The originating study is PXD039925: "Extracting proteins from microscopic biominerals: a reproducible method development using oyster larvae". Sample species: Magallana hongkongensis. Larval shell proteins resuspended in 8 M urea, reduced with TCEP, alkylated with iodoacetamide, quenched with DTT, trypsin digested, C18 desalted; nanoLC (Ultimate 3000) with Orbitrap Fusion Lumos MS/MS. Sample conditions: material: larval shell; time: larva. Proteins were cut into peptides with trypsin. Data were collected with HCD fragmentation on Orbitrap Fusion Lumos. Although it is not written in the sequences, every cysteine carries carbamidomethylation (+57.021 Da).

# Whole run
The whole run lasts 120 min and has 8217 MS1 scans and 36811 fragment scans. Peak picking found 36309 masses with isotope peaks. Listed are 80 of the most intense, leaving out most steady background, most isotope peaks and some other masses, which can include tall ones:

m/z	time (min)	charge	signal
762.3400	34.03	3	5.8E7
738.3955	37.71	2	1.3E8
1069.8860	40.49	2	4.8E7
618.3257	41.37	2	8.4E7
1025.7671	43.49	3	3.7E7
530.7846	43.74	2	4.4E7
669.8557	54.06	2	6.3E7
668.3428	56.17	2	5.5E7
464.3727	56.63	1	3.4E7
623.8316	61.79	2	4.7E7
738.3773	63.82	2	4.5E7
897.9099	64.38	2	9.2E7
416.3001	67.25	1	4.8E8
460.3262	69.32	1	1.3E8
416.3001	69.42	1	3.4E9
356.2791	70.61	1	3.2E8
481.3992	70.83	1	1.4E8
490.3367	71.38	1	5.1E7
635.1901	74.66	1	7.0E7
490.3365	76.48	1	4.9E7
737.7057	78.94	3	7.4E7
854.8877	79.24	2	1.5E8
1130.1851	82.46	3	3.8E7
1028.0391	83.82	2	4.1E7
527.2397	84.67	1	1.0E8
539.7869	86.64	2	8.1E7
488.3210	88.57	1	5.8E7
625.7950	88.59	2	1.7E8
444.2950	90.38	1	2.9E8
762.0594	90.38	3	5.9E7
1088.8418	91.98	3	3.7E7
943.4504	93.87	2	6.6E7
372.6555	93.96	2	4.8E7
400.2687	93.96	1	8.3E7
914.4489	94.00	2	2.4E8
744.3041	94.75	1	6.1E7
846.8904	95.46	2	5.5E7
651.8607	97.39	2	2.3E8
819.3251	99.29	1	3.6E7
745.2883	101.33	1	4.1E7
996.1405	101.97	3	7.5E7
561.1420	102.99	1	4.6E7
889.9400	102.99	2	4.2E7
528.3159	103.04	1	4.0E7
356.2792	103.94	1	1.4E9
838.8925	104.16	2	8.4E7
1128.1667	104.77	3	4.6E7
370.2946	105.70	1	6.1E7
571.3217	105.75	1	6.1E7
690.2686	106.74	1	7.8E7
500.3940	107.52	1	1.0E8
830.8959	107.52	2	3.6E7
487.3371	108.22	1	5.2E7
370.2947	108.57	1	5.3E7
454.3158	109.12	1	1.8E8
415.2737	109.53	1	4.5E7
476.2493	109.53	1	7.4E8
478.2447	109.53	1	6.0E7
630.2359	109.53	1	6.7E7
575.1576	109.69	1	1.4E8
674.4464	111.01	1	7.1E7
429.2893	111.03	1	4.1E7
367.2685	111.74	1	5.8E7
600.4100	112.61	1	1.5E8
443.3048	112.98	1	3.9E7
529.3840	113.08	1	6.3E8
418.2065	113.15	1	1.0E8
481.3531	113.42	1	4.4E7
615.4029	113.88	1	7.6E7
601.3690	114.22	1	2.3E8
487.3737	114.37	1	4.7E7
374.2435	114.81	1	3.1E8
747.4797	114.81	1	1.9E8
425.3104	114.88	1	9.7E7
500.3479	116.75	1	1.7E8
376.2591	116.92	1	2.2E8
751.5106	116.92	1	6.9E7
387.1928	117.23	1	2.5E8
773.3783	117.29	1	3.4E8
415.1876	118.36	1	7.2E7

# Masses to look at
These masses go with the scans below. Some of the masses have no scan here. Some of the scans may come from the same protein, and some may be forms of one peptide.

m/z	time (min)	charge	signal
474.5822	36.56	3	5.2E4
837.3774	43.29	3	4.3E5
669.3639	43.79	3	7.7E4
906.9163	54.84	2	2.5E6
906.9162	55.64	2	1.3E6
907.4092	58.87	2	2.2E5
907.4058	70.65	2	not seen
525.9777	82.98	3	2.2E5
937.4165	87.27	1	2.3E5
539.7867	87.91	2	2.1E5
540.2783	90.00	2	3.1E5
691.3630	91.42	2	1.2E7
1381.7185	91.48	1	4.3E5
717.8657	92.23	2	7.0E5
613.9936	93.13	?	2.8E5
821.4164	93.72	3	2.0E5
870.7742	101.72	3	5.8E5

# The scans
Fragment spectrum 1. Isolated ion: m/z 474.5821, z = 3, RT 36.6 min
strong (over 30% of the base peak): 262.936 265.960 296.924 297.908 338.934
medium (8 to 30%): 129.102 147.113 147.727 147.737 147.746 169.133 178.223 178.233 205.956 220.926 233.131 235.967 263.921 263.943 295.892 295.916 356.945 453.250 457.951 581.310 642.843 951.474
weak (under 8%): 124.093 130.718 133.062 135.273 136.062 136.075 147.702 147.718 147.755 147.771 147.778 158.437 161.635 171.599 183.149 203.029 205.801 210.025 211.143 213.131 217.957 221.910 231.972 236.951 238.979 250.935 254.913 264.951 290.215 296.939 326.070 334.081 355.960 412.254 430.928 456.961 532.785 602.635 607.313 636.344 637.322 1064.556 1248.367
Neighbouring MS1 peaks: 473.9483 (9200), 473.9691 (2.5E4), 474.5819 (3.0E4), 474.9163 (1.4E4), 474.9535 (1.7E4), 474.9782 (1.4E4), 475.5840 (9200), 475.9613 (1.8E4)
Fragment ions: 147.113 y1 +K; 637.322 y5; 951.474 y8 +GEK; 1064.556 y9 +L; 532.785 y9²⁺; 581.310 y10²⁺ +P; 129.102 y1-H2O; 453.250 b4-H2O; 233.131 a2
Likeliest peptide: M(ox)IPLGEKEVFDK
Estimated probability: 70%

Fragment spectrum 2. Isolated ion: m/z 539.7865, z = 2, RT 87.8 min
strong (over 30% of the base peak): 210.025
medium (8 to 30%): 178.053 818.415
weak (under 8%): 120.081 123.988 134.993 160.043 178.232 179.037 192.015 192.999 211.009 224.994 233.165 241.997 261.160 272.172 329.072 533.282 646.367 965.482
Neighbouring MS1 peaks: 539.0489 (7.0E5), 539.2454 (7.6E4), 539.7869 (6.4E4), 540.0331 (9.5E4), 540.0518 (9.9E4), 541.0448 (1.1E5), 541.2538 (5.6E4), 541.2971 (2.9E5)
Fragment ions: 272.172 y2 +PR; 533.282 y4 +FN; 646.367 y5 +L; 818.415 y7 +GD; 965.482 y8 +F; 261.160 b2 +LF; 233.165 a2; 120.081 Imm-F
Likeliest peptide: LFGDLFNPR
Estimated probability: 99%

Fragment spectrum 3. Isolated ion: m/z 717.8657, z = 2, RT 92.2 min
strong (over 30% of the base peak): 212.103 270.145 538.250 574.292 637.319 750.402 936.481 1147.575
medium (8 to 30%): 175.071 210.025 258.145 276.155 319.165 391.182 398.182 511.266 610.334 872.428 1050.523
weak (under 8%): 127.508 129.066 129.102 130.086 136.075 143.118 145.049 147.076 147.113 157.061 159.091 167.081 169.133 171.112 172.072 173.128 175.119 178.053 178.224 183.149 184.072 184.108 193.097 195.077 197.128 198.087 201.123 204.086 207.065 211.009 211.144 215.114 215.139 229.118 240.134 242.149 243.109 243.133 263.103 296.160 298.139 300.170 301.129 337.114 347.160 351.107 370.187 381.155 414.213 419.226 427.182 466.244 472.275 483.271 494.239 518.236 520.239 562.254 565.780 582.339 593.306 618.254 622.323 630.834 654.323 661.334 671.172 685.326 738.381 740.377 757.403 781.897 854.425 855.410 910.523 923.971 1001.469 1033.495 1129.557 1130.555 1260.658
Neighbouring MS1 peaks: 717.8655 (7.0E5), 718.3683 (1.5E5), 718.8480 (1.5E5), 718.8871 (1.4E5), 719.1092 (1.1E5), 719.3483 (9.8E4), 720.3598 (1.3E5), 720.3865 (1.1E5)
Fragment ions: 147.113 y1 +K; 276.155 y2 +E; 391.182 y3 +D; 538.250 y4 +F; 637.319 y5 +V; 750.402 y6 +L; 936.481 y7 +W; 1050.523 y8 +N; 1147.575 y9 +P; 574.292 y9²⁺; 1260.658 y10 +L; 630.834 y10²⁺; 175.071 b2 +SS; 685.326 b6; 129.102 y1-H2O; 130.086 y1-NH3; 258.145 y2-H2O; 520.239 y4-H2O; 1033.495 y8-NH3; 1129.557 y9-H2O; 1130.555 y9-NH3; 565.780 y9-NH3²⁺; 622.323 y10-NH3²⁺; 157.061 b2-H2O; 270.145 b3-H2O; 147.076 a2; 173.128 internal SL-CO; 183.149 internal LP-CO; 184.108 internal PN-CO; 201.123 internal SL; 211.144 internal LP; 212.103 internal PN; 263.103 internal FD; 300.170 internal WL; 301.129 internal NW; 398.182 internal PNW; 414.213 internal NWL; 511.266 internal LPNW; 610.334 internal PNWLV; 757.403 internal PNWLVF; 159.091 Imm-W
Likeliest peptide: SSLPNWLVFDEK
Estimated probability: 99%

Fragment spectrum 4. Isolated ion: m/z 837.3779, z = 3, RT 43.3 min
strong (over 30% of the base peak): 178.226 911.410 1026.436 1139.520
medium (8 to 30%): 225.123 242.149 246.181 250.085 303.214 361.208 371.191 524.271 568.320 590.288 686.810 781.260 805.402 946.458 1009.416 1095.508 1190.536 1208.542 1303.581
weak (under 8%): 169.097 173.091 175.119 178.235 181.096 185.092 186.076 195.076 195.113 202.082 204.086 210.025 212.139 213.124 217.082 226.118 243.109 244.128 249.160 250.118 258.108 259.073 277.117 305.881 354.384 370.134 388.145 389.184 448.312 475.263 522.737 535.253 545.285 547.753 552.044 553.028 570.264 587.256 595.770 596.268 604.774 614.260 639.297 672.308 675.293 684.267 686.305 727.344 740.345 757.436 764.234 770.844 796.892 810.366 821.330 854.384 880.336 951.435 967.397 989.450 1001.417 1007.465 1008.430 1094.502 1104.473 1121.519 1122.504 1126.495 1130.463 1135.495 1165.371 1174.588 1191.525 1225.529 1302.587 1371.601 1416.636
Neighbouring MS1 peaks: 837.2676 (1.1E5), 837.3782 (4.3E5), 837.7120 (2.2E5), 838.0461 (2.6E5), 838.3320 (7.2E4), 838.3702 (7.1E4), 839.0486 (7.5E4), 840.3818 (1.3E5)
Fragment ions: no assignments
Likeliest peptide: not identified

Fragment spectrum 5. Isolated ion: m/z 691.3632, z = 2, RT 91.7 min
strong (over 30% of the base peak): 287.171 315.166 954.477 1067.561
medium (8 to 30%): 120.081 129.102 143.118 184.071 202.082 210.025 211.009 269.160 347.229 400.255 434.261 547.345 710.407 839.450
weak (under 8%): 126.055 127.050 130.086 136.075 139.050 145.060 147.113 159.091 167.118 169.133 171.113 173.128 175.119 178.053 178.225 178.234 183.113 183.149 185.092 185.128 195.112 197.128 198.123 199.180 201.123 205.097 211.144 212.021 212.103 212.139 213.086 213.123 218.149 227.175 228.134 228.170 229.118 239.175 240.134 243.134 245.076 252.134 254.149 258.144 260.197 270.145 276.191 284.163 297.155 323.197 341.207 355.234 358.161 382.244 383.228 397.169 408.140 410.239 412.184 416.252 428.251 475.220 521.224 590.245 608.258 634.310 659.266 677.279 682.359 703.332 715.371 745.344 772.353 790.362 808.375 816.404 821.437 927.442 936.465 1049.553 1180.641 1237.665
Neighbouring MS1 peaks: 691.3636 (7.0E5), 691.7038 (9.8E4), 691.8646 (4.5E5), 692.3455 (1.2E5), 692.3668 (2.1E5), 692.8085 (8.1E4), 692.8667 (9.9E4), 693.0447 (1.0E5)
Fragment ions: 147.113 y1 +K; 260.197 y2 +L; 347.229 y3 +S; 434.261 y4 +S; 547.345 y5 +L; 710.407 y6 +Y; 839.450 y7 +E; 954.477 y8 +D; 1067.561 y9 +I; 1180.641 y10 +I; 1237.665 y11 +G; 145.060 b2 +GS; 202.082 b3 +G; 315.166 b4 +I; 428.251 b5 +I; 129.102 y1-H2O; 130.086 y1-NH3; 416.252 y4-H2O; 821.437 y7-H2O; 936.465 y8-H2O; 1049.553 y9-H2O; 127.050 b2-H2O; 184.071 b3-H2O; 297.155 b4-H2O; 410.239 b5-H2O; 287.171 a4; 400.255 a5; 682.359 prec-H2O²⁺; 143.118 internal GI-CO; 171.113 internal GI; 173.128 internal LS-CO; 183.113 internal LS-H2O; 199.180 internal II-CO; 201.123 internal LS; 227.175 internal II; 229.118 internal ID; 240.134 internal SGI-H2O; 245.076 internal DE; 258.144 internal SGI; 358.161 internal IDE; 408.140 internal DEY; 521.224 internal IDEY; 136.075 Imm-Y
Likeliest peptide: GSGIIDEYLSSLK
Estimated probability: 99%

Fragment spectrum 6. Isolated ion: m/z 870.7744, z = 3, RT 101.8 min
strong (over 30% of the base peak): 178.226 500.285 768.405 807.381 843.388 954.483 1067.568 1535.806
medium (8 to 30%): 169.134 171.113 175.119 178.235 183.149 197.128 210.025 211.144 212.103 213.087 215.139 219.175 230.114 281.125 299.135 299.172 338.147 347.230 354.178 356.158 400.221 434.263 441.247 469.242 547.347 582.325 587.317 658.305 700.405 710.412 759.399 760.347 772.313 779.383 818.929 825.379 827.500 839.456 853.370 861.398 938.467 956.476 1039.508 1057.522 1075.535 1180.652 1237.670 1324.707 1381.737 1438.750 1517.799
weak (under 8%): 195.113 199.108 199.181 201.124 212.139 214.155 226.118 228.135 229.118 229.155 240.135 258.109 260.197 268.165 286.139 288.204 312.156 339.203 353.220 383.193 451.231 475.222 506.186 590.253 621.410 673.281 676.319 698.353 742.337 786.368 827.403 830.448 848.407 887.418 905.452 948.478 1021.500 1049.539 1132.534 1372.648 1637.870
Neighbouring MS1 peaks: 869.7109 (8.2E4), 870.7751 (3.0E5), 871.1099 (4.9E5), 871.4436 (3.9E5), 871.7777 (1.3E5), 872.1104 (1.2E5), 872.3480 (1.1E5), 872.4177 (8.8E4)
Fragment ions: 260.197 y2 +LK; 347.230 y3 +S; 434.263 y4 +S; 547.347 y5 +L; 710.412 y6 +Y; 839.456 y7 +E; 954.483 y8 +D; 1067.568 y9 +I; 1180.652 y10 +I; 1237.670 y11 +G; 1324.707 y12 +S; 1381.737 y13 +G; 1438.750 y14 +G; 171.113 b2 +GL; 475.222 b10-H2O²⁺
Likeliest peptide: GLHTSSDATPTTGGSGIIDEYLSSLK selected as M+3
Estimated probability: 90%

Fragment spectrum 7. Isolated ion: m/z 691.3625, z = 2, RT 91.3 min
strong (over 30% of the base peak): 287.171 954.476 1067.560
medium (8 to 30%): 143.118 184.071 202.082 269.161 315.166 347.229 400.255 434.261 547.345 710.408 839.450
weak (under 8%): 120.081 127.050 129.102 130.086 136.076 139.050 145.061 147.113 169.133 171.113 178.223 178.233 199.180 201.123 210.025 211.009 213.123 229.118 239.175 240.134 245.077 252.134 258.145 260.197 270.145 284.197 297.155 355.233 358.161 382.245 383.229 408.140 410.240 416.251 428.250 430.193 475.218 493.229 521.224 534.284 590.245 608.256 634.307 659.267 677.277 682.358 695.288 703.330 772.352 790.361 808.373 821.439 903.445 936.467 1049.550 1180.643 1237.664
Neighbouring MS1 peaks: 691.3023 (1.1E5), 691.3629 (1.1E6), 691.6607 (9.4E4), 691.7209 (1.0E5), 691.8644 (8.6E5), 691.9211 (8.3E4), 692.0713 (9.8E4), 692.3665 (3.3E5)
Same precursor as scan 5 and at about the same time. The peaks in common include scan 5's y4, y5, y6, y7, y8, y9, y10 and y11.
Fragment ions: 147.113 y1 +K; 260.197 y2 +L; 347.229 y3 +S; 434.261 y4 +S; 547.345 y5 +L; 710.408 y6 +Y; 839.450 y7 +E; 954.476 y8 +D; 1067.560 y9 +I; 534.284 y9²⁺; 1180.643 y10 +I; 1237.664 y11 +G; 145.061 b2 +GS; 202.082 b3 +G; 315.166 b4 +I; 428.250 b5 +I; 129.102 y1-H2O; 130.086 y1-NH3; 416.251 y4-H2O; 821.439 y7-H2O; 936.467 y8-H2O; 1049.550 y9-H2O; 127.050 b2-H2O; 184.071 b3-H2O; 297.155 b4-H2O; 410.240 b5-H2O; 287.171 a4; 400.255 a5; 682.358 prec-H2O²⁺; 143.118 internal GI-CO; 171.113 internal GI; 201.123 internal LS; 229.118 internal ID; 240.134 internal SGI-H2O; 245.077 internal DE; 258.145 internal SGI; 284.197 internal GII; 358.161 internal IDE; 408.140 internal DEY; 493.229 internal EYLS; 521.224 internal IDEY; 136.076 Imm-Y
Likeliest peptide: GSGIIDEYLSSLK
Estimated probability: 99%

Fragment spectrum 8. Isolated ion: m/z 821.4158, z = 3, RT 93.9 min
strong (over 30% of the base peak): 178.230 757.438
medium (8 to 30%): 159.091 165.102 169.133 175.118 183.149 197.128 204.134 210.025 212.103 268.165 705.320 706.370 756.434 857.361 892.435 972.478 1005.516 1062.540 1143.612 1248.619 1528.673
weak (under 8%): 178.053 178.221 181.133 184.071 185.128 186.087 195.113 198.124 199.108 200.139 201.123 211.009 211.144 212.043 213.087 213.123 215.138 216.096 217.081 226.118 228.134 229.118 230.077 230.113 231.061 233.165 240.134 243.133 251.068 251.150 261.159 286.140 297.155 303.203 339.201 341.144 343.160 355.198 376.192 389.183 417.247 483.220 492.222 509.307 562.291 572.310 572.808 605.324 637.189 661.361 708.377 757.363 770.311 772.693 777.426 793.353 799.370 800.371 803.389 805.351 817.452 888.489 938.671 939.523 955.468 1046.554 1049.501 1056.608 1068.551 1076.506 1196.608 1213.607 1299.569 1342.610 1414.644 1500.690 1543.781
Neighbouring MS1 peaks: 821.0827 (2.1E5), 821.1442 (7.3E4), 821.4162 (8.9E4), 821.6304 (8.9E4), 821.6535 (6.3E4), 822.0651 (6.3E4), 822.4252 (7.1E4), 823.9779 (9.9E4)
Fragment ions: 204.134 y2 +GK; 303.203 y3 +V; 417.247 y4 +N; 605.324 y6 +ST; 706.370 y7 +T; 892.435 y9 +AD; 1005.516 y10 +I; 1062.540 y11 +G; 1248.619 y12 +W; 230.113 b3 +GTA; 705.320 b7; 972.478 b10 +PVA; 1213.607 b12 +LQ; 803.389 y8-H2O; 1543.781 y15-NH3; 212.103 b3-H2O; 341.144 b4-H2O; 268.165 internal APV; 297.155 internal QAP; 339.201 internal APVA; 509.307 internal PVALQ; 159.091 Imm-W
Likeliest peptide: GTAEFQAPVALQWGIADTSTNVGK selected as M+1
Estimated probability: 99%

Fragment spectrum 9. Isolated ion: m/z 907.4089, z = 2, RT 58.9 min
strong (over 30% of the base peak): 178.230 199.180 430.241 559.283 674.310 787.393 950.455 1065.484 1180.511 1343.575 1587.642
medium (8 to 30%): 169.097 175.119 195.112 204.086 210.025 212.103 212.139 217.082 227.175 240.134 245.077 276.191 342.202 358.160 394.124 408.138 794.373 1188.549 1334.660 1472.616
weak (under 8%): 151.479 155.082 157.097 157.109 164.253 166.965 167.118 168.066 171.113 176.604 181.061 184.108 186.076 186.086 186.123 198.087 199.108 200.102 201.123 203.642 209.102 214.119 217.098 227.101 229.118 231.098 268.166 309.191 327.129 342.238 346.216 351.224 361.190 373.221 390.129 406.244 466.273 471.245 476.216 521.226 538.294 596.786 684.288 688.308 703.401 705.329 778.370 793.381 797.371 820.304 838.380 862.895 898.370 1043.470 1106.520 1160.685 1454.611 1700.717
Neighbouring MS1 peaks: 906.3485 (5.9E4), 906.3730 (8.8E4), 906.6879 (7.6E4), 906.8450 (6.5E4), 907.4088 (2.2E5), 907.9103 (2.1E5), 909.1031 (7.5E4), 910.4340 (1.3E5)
Fragment ions: 175.119 y1 +R; 373.221 y3 +PT; 430.241 y4 +G; 559.283 y5 +E; 674.310 y6 +D; 787.393 y7 +I; 950.455 y8 +Y; 1065.484 y9 +D; 1180.511 y10 +N(deam); 1343.575 y11 +Y; 1472.616 y12 +E; 1587.642 y13 +D; 1700.717 y14 +I; 227.175 b2 +II; 342.202 b3 +D; 471.245 b4 +E; 157.109 y1-H2O; 1454.611 y12-H2O; 199.180 a2; 155.082 internal GP; 171.113 internal PT-CO; 199.108 internal PT; 201.123 internal ID-CO; 217.082 internal DE-CO; 229.118 internal ID; 245.077 internal DE; 358.160 internal IDE; 390.129 internal DEY-H2O; 394.124 internal YN(deam)D; 408.138 internal DEY; 521.226 internal IDEY
Likeliest peptide: IIDEYN(deam)DYIDEGPTR
Estimated probability: 99%

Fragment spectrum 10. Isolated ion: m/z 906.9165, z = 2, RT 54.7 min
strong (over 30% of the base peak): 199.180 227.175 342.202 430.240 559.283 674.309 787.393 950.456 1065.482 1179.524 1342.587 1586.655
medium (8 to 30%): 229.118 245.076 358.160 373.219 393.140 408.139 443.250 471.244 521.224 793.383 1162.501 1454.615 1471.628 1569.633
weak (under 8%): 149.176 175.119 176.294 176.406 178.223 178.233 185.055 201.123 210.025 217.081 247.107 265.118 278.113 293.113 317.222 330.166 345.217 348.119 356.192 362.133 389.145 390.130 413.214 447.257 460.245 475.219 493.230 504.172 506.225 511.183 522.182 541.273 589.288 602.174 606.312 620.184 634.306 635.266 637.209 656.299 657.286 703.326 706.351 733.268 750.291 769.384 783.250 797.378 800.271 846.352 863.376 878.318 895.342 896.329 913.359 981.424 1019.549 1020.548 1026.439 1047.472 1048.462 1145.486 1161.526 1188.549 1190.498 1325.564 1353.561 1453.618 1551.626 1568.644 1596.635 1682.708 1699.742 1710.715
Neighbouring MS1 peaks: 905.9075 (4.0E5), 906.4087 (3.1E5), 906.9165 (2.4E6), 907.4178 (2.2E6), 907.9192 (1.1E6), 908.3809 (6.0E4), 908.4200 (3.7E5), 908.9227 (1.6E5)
Relative to scan 9, the neutral mass is about 0.98 Da lighter. The peaks in common include that scan's y1, y3, y4, y5, y6, y7, y8 and y9. Moved by the same mass: scan 9's y10 to 1179.524, y11 to 1342.587, y12 to 1471.628, y13 to 1586.655, y14 to 1699.742.
Fragment ions: 175.119 y1 +R; 373.219 y3 +PT; 430.240 y4 +G; 559.283 y5 +E; 674.309 y6 +D; 787.393 y7 +I; 950.456 y8 +Y; 1065.482 y9 +D; 1179.524 y10 +N; 1342.587 y11 +Y; 1471.628 y12 +E; 1586.655 y13 +D; 1699.742 y14 +I; 227.175 b2 +II; 342.202 b3 +D; 471.244 b4 +E; 634.306 b5 +Y; 863.376 b7 +ND; 1026.439 b8 +Y; 356.192 y3-NH3; 413.214 y4-NH3; 541.273 y5-H2O; 656.299 y6-H2O; 657.286 y6-NH3; 769.384 y7-H2O; 1047.472 y9-H2O; 1048.462 y9-NH3; 1161.526 y10-H2O; 1162.501 y10-NH3; 1325.564 y11-NH3; 1453.618 y12-H2O; 1454.615 y12-NH3; 1568.644 y13-H2O; 1569.633 y13-NH3; 1682.708 y14-NH3; 846.352 b7-NH3; 199.180 a2; 443.250 a4; 606.312 a5; 201.123 internal ID-CO; 217.081 internal DE-CO; 229.118 internal ID; 245.076 internal DE; 265.118 internal EY-CO; 278.113 internal YN; 293.113 internal EY; 358.160 internal IDE; 390.130 internal DEY-H2O; 393.140 internal YND; 408.139 internal DEY; 506.225 internal NDYI; 521.224 internal IDEY; 522.182 internal DEYN
Likeliest peptide: IIDEYNDYIDEGPTR
Estimated probability: 99%

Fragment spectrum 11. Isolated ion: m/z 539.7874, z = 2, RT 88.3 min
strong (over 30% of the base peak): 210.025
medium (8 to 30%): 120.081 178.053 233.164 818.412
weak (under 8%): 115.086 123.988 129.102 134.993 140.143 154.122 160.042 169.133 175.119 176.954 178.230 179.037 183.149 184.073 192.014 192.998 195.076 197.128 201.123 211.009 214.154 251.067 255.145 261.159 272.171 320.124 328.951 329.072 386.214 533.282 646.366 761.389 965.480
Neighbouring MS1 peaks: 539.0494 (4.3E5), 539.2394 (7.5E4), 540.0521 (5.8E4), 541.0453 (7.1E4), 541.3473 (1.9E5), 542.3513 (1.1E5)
Same precursor as scan 2 and at about the same time. Shared peaks include scan 2's b2, y2, y4, y5, y7 and y8.
Fragment ions: 175.119 y1 +R; 272.171 y2 +P; 386.214 y3 +N; 533.282 y4 +F; 646.366 y5 +L; 761.389 y6 +D; 818.412 y7 +G; 965.480 y8 +F; 261.159 b2 +LF; 255.145 y2-NH3; 233.164 a2; 320.124 internal FGD; 120.081 Imm-F
Likeliest peptide: LFGDLFNPR
Estimated probability: 99%

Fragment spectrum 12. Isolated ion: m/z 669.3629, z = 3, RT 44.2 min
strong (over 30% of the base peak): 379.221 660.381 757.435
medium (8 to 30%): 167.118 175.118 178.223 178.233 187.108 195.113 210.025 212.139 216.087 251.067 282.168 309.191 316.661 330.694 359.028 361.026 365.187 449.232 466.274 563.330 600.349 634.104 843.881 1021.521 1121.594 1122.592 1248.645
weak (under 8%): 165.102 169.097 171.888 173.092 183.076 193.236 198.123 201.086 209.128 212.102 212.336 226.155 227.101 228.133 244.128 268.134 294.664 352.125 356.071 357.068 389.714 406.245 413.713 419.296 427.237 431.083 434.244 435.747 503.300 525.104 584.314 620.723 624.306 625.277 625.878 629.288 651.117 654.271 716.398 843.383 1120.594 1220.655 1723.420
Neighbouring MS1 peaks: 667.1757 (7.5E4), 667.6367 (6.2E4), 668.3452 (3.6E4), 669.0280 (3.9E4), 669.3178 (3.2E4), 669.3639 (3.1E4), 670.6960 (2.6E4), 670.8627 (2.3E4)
Fragment ions: no assignments
Likeliest peptide: unidentified

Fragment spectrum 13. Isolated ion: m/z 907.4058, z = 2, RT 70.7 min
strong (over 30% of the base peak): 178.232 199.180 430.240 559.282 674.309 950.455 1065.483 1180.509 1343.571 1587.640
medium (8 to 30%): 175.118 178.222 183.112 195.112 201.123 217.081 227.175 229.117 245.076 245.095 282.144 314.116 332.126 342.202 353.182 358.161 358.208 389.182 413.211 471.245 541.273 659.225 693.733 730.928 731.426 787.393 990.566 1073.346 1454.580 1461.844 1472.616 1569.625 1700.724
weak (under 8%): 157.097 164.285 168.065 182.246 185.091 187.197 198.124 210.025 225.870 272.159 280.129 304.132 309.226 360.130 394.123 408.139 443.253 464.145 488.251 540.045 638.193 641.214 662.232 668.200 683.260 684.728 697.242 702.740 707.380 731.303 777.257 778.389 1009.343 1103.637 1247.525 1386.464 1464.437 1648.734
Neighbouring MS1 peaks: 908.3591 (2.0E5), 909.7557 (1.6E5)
The same precursor as scan 9, but 12 min later. Shared peaks include that scan's y7, y8, y9, y10, y11, y12, y13 and y14.
Fragment ions: 175.118 y1 +R; 430.240 y4 +GPT; 559.282 y5 +E; 674.309 y6 +D; 787.393 y7 +I; 950.455 y8 +Y; 1065.483 y9 +D; 1180.509 y10 +N(deam); 1343.571 y11 +Y; 1472.616 y12 +E; 1587.640 y13 +D; 1700.724 y14 +I; 227.175 b2 +II; 342.202 b3 +D; 471.245 b4 +E; 413.211 y4-NH3; 541.273 y5-H2O; 1569.625 y13-H2O; 199.180 a2; 443.253 a4; 201.123 internal ID-CO; 217.081 internal DE-CO; 229.117 internal ID; 245.076 internal DE; 358.161 internal IDE; 394.123 internal YN(deam)D; 408.139 internal DEY
Likeliest peptide: IIDEYN(deam)DYIDEGPTR
Estimated probability: 99%

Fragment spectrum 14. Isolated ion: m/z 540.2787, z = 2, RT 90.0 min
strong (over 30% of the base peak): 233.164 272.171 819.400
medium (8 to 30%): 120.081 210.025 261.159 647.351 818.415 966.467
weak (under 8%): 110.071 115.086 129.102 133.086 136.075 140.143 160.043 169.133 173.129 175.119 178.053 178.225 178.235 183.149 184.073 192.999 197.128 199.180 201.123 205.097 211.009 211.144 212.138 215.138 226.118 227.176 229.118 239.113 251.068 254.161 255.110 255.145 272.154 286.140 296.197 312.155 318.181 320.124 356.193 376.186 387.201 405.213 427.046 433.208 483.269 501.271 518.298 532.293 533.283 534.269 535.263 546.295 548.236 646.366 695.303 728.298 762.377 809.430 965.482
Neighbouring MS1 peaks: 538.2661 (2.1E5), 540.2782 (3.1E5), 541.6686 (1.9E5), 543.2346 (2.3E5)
Compared with scan 11, this peptide measures about 0.98 Da heavier. The peaks in common include that scan's b2, y1 and y2. Moved by the same mass: scan 11's y3 to 387.201, y4 to 534.269, y5 to 647.351, y6 to 762.377, y7 to 819.400.
Fragment ions: 175.119 y1 +R; 272.171 y2 +P; 387.201 y3 +N(deam); 534.269 y4 +F; 647.351 y5 +L; 762.377 y6 +D; 819.400 y7 +G; 966.467 y8 +F; 261.159 b2 +LF; 318.181 b3 +G; 433.208 b4 +D; 546.295 b5 +L; 254.161 y2-H2O; 255.145 y2-NH3; 233.164 a2; 405.213 a4; 518.298 a5; 201.123 internal DL-CO; 205.097 internal FG; 229.118 internal DL; 286.140 internal GDL; 320.124 internal FGD; 376.186 internal DLF; 120.081 Imm-F
Likeliest peptide: LFGDLFN(deam)PR
Estimated probability: 99%

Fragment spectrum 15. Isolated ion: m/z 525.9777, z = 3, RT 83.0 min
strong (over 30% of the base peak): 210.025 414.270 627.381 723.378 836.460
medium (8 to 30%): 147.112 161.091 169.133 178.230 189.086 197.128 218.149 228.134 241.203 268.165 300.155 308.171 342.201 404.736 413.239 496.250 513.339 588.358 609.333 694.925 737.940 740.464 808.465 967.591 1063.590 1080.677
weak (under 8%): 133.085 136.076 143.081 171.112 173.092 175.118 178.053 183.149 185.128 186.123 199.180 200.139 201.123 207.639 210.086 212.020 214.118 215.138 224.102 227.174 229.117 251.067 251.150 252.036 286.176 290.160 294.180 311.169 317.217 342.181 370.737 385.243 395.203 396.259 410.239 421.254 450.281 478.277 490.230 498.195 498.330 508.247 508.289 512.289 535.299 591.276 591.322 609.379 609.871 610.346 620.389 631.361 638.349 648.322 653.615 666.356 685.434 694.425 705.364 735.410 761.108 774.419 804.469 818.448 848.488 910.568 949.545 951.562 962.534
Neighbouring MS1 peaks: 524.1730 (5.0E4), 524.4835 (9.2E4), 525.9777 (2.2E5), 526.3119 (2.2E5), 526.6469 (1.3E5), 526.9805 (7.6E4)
Fragment ions: 147.112 y1 +K; 218.149 y2 +A; 317.217 y3 +V; 414.270 y4 +P; 207.639 y4²⁺; 513.339 y5 +V; 627.381 y6 +N; 740.464 y7 +I; 370.737 y7²⁺; 910.568 y9 +GI; 967.591 y10 +G; 1080.677 y11 +I; 694.425 y14²⁺ +GIH; 737.940 y15²⁺ +S; 189.086 b2 +TS; 496.250 b5 +GIH; 609.333 b6 +I; 666.356 b7 +G; 723.378 b8 +G; 836.460 b9 +I; 949.545 b10 +I; 1063.590 b11 +N; 200.139 y2-H2O; 201.123 y2-NH3; 396.259 y4-H2O; 591.322 b6-H2O; 705.364 b8-H2O; 818.448 b9-H2O; 161.091 a2; 808.465 a9; 169.133 internal VP-CO; 171.112 internal GI; 186.123 internal NV-CO; 197.128 internal VP; 199.180 internal II-CO; 214.118 internal NV; 227.174 internal II; 228.134 internal IN; 251.150 internal IH; 268.165 internal PVA; 308.171 internal GIH; 311.169 internal NVP; 395.203 internal SGIH; 410.239 internal NVPV; 421.254 internal GIHI; 694.925 y14²⁺ iso1
Likeliest peptide: TSGIHIGGIINVPVAK
Estimated probability: 99%

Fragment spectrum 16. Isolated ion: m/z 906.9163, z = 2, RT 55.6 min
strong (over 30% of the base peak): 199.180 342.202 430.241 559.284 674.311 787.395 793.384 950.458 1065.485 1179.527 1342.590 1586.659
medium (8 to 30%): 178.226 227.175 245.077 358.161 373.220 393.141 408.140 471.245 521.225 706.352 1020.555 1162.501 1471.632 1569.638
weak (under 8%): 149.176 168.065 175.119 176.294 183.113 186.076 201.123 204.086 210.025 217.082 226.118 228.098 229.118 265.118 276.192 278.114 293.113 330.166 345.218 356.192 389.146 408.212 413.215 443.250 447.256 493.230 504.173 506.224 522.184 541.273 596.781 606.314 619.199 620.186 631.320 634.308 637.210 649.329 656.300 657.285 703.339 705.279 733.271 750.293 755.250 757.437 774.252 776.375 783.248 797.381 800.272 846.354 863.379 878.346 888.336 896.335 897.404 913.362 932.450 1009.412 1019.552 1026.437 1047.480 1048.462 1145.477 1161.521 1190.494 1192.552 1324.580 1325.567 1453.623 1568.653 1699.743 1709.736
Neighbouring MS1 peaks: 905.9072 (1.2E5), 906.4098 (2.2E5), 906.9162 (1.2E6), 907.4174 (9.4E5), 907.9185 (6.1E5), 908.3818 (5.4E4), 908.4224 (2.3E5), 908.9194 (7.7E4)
The same precursor as scan 10. The peaks in common include scan 10's y7, y8, y9, y10, y11, y12, y13 and y14.
Fragment ions: 175.119 y1 +R; 373.220 y3 +PT; 430.241 y4 +G; 559.284 y5 +E; 674.311 y6 +D; 787.395 y7 +I; 950.458 y8 +Y; 1065.485 y9 +D; 1179.527 y10 +N; 1342.590 y11 +Y; 1471.632 y12 +E; 1586.659 y13 +D; 1699.743 y14 +I; 227.175 b2 +II; 342.202 b3 +D; 471.245 b4 +E; 634.308 b5 +Y; 863.379 b7 +ND; 1026.437 b8 +Y; 356.192 y3-NH3; 413.215 y4-NH3; 541.273 y5-H2O; 656.300 y6-H2O; 657.285 y6-NH3; 932.450 y8-H2O; 1047.480 y9-H2O; 1048.462 y9-NH3; 1161.521 y10-H2O; 1162.501 y10-NH3; 1324.580 y11-H2O; 1325.567 y11-NH3; 1453.623 y12-H2O; 1568.653 y13-H2O; 1569.638 y13-NH3; 846.354 b7-NH3; 1009.412 b8-NH3; 199.180 a2; 443.250 a4; 606.314 a5; 201.123 internal ID-CO; 217.082 internal DE-CO; 229.118 internal ID; 245.077 internal DE; 265.118 internal EY-CO; 278.114 internal YN; 293.113 internal EY; 358.161 internal IDE; 393.141 internal YND; 408.140 internal DEY; 506.224 internal NDYI; 521.225 internal IDEY; 522.184 internal DEYN
Likeliest peptide: IIDEYNDYIDEGPTR
Estimated probability: 99%

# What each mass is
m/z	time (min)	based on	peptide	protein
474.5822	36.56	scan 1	M(ox)IPLGEKEVFDK (uncertain)	Dystroglycan 1 (A0A8W8LWL0), if the peptide is right
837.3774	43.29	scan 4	unassigned	-
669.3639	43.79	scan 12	unassigned	-
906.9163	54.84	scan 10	IIDEYNDYIDEGPTR	Zonadhesin (K1PRI5)
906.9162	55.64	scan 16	IIDEYNDYIDEGPTR	Zonadhesin (K1PRI5)
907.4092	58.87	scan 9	IIDEYN(deam)DYIDEGPTR	Zonadhesin (K1PRI5)
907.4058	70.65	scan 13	IIDEYN(deam)DYIDEGPTR	Zonadhesin (K1PRI5)
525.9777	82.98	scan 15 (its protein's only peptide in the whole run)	TSGIHIGGIINVPVAK	Uncharacterized protein (K1RBH8) (rests on one peptide)
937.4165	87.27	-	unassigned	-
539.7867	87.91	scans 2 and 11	LFGDLFNPR	Zonadhesin (K1PRI5)
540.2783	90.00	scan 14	LFGDLFN(deam)PR	Zonadhesin (K1PRI5)
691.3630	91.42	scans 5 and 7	GSGIIDEYLSSLK	Zonadhesin (K1PRI5)
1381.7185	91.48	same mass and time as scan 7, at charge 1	GSGIIDEYLSSLK	Zonadhesin (K1PRI5)
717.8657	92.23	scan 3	SSLPNWLVFDEK	Dystroglycan 1 (A0A8W8LWL0)
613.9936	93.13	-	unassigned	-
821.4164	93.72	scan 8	GTAEFQAPVALQWGIADTSTNVGK selected as M+1	Dystroglycan 1 (A0A8W8LWL0)
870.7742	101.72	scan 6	GLHTSSDATPTTGGSGIIDEYLSSLK selected as M+3	Zonadhesin (K1PRI5)

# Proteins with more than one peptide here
- Scans 2, 5, 6, 7, 9, 10, 11, 13, 14 and 16: 4 peptides of Zonadhesin (CGI_10009870, K1PRI5, Magallana gigas). These scans cover residues 24-32, 287-301 and 311-336 of its 495 residues.
- Scans 3 and 8: 2 peptides of Dystroglycan 1 (A0A8W8LWL0, Magallana gigas). These scans cover residues 76-99 and 125-136 of its 879 residues. Scan 1 may belong here too.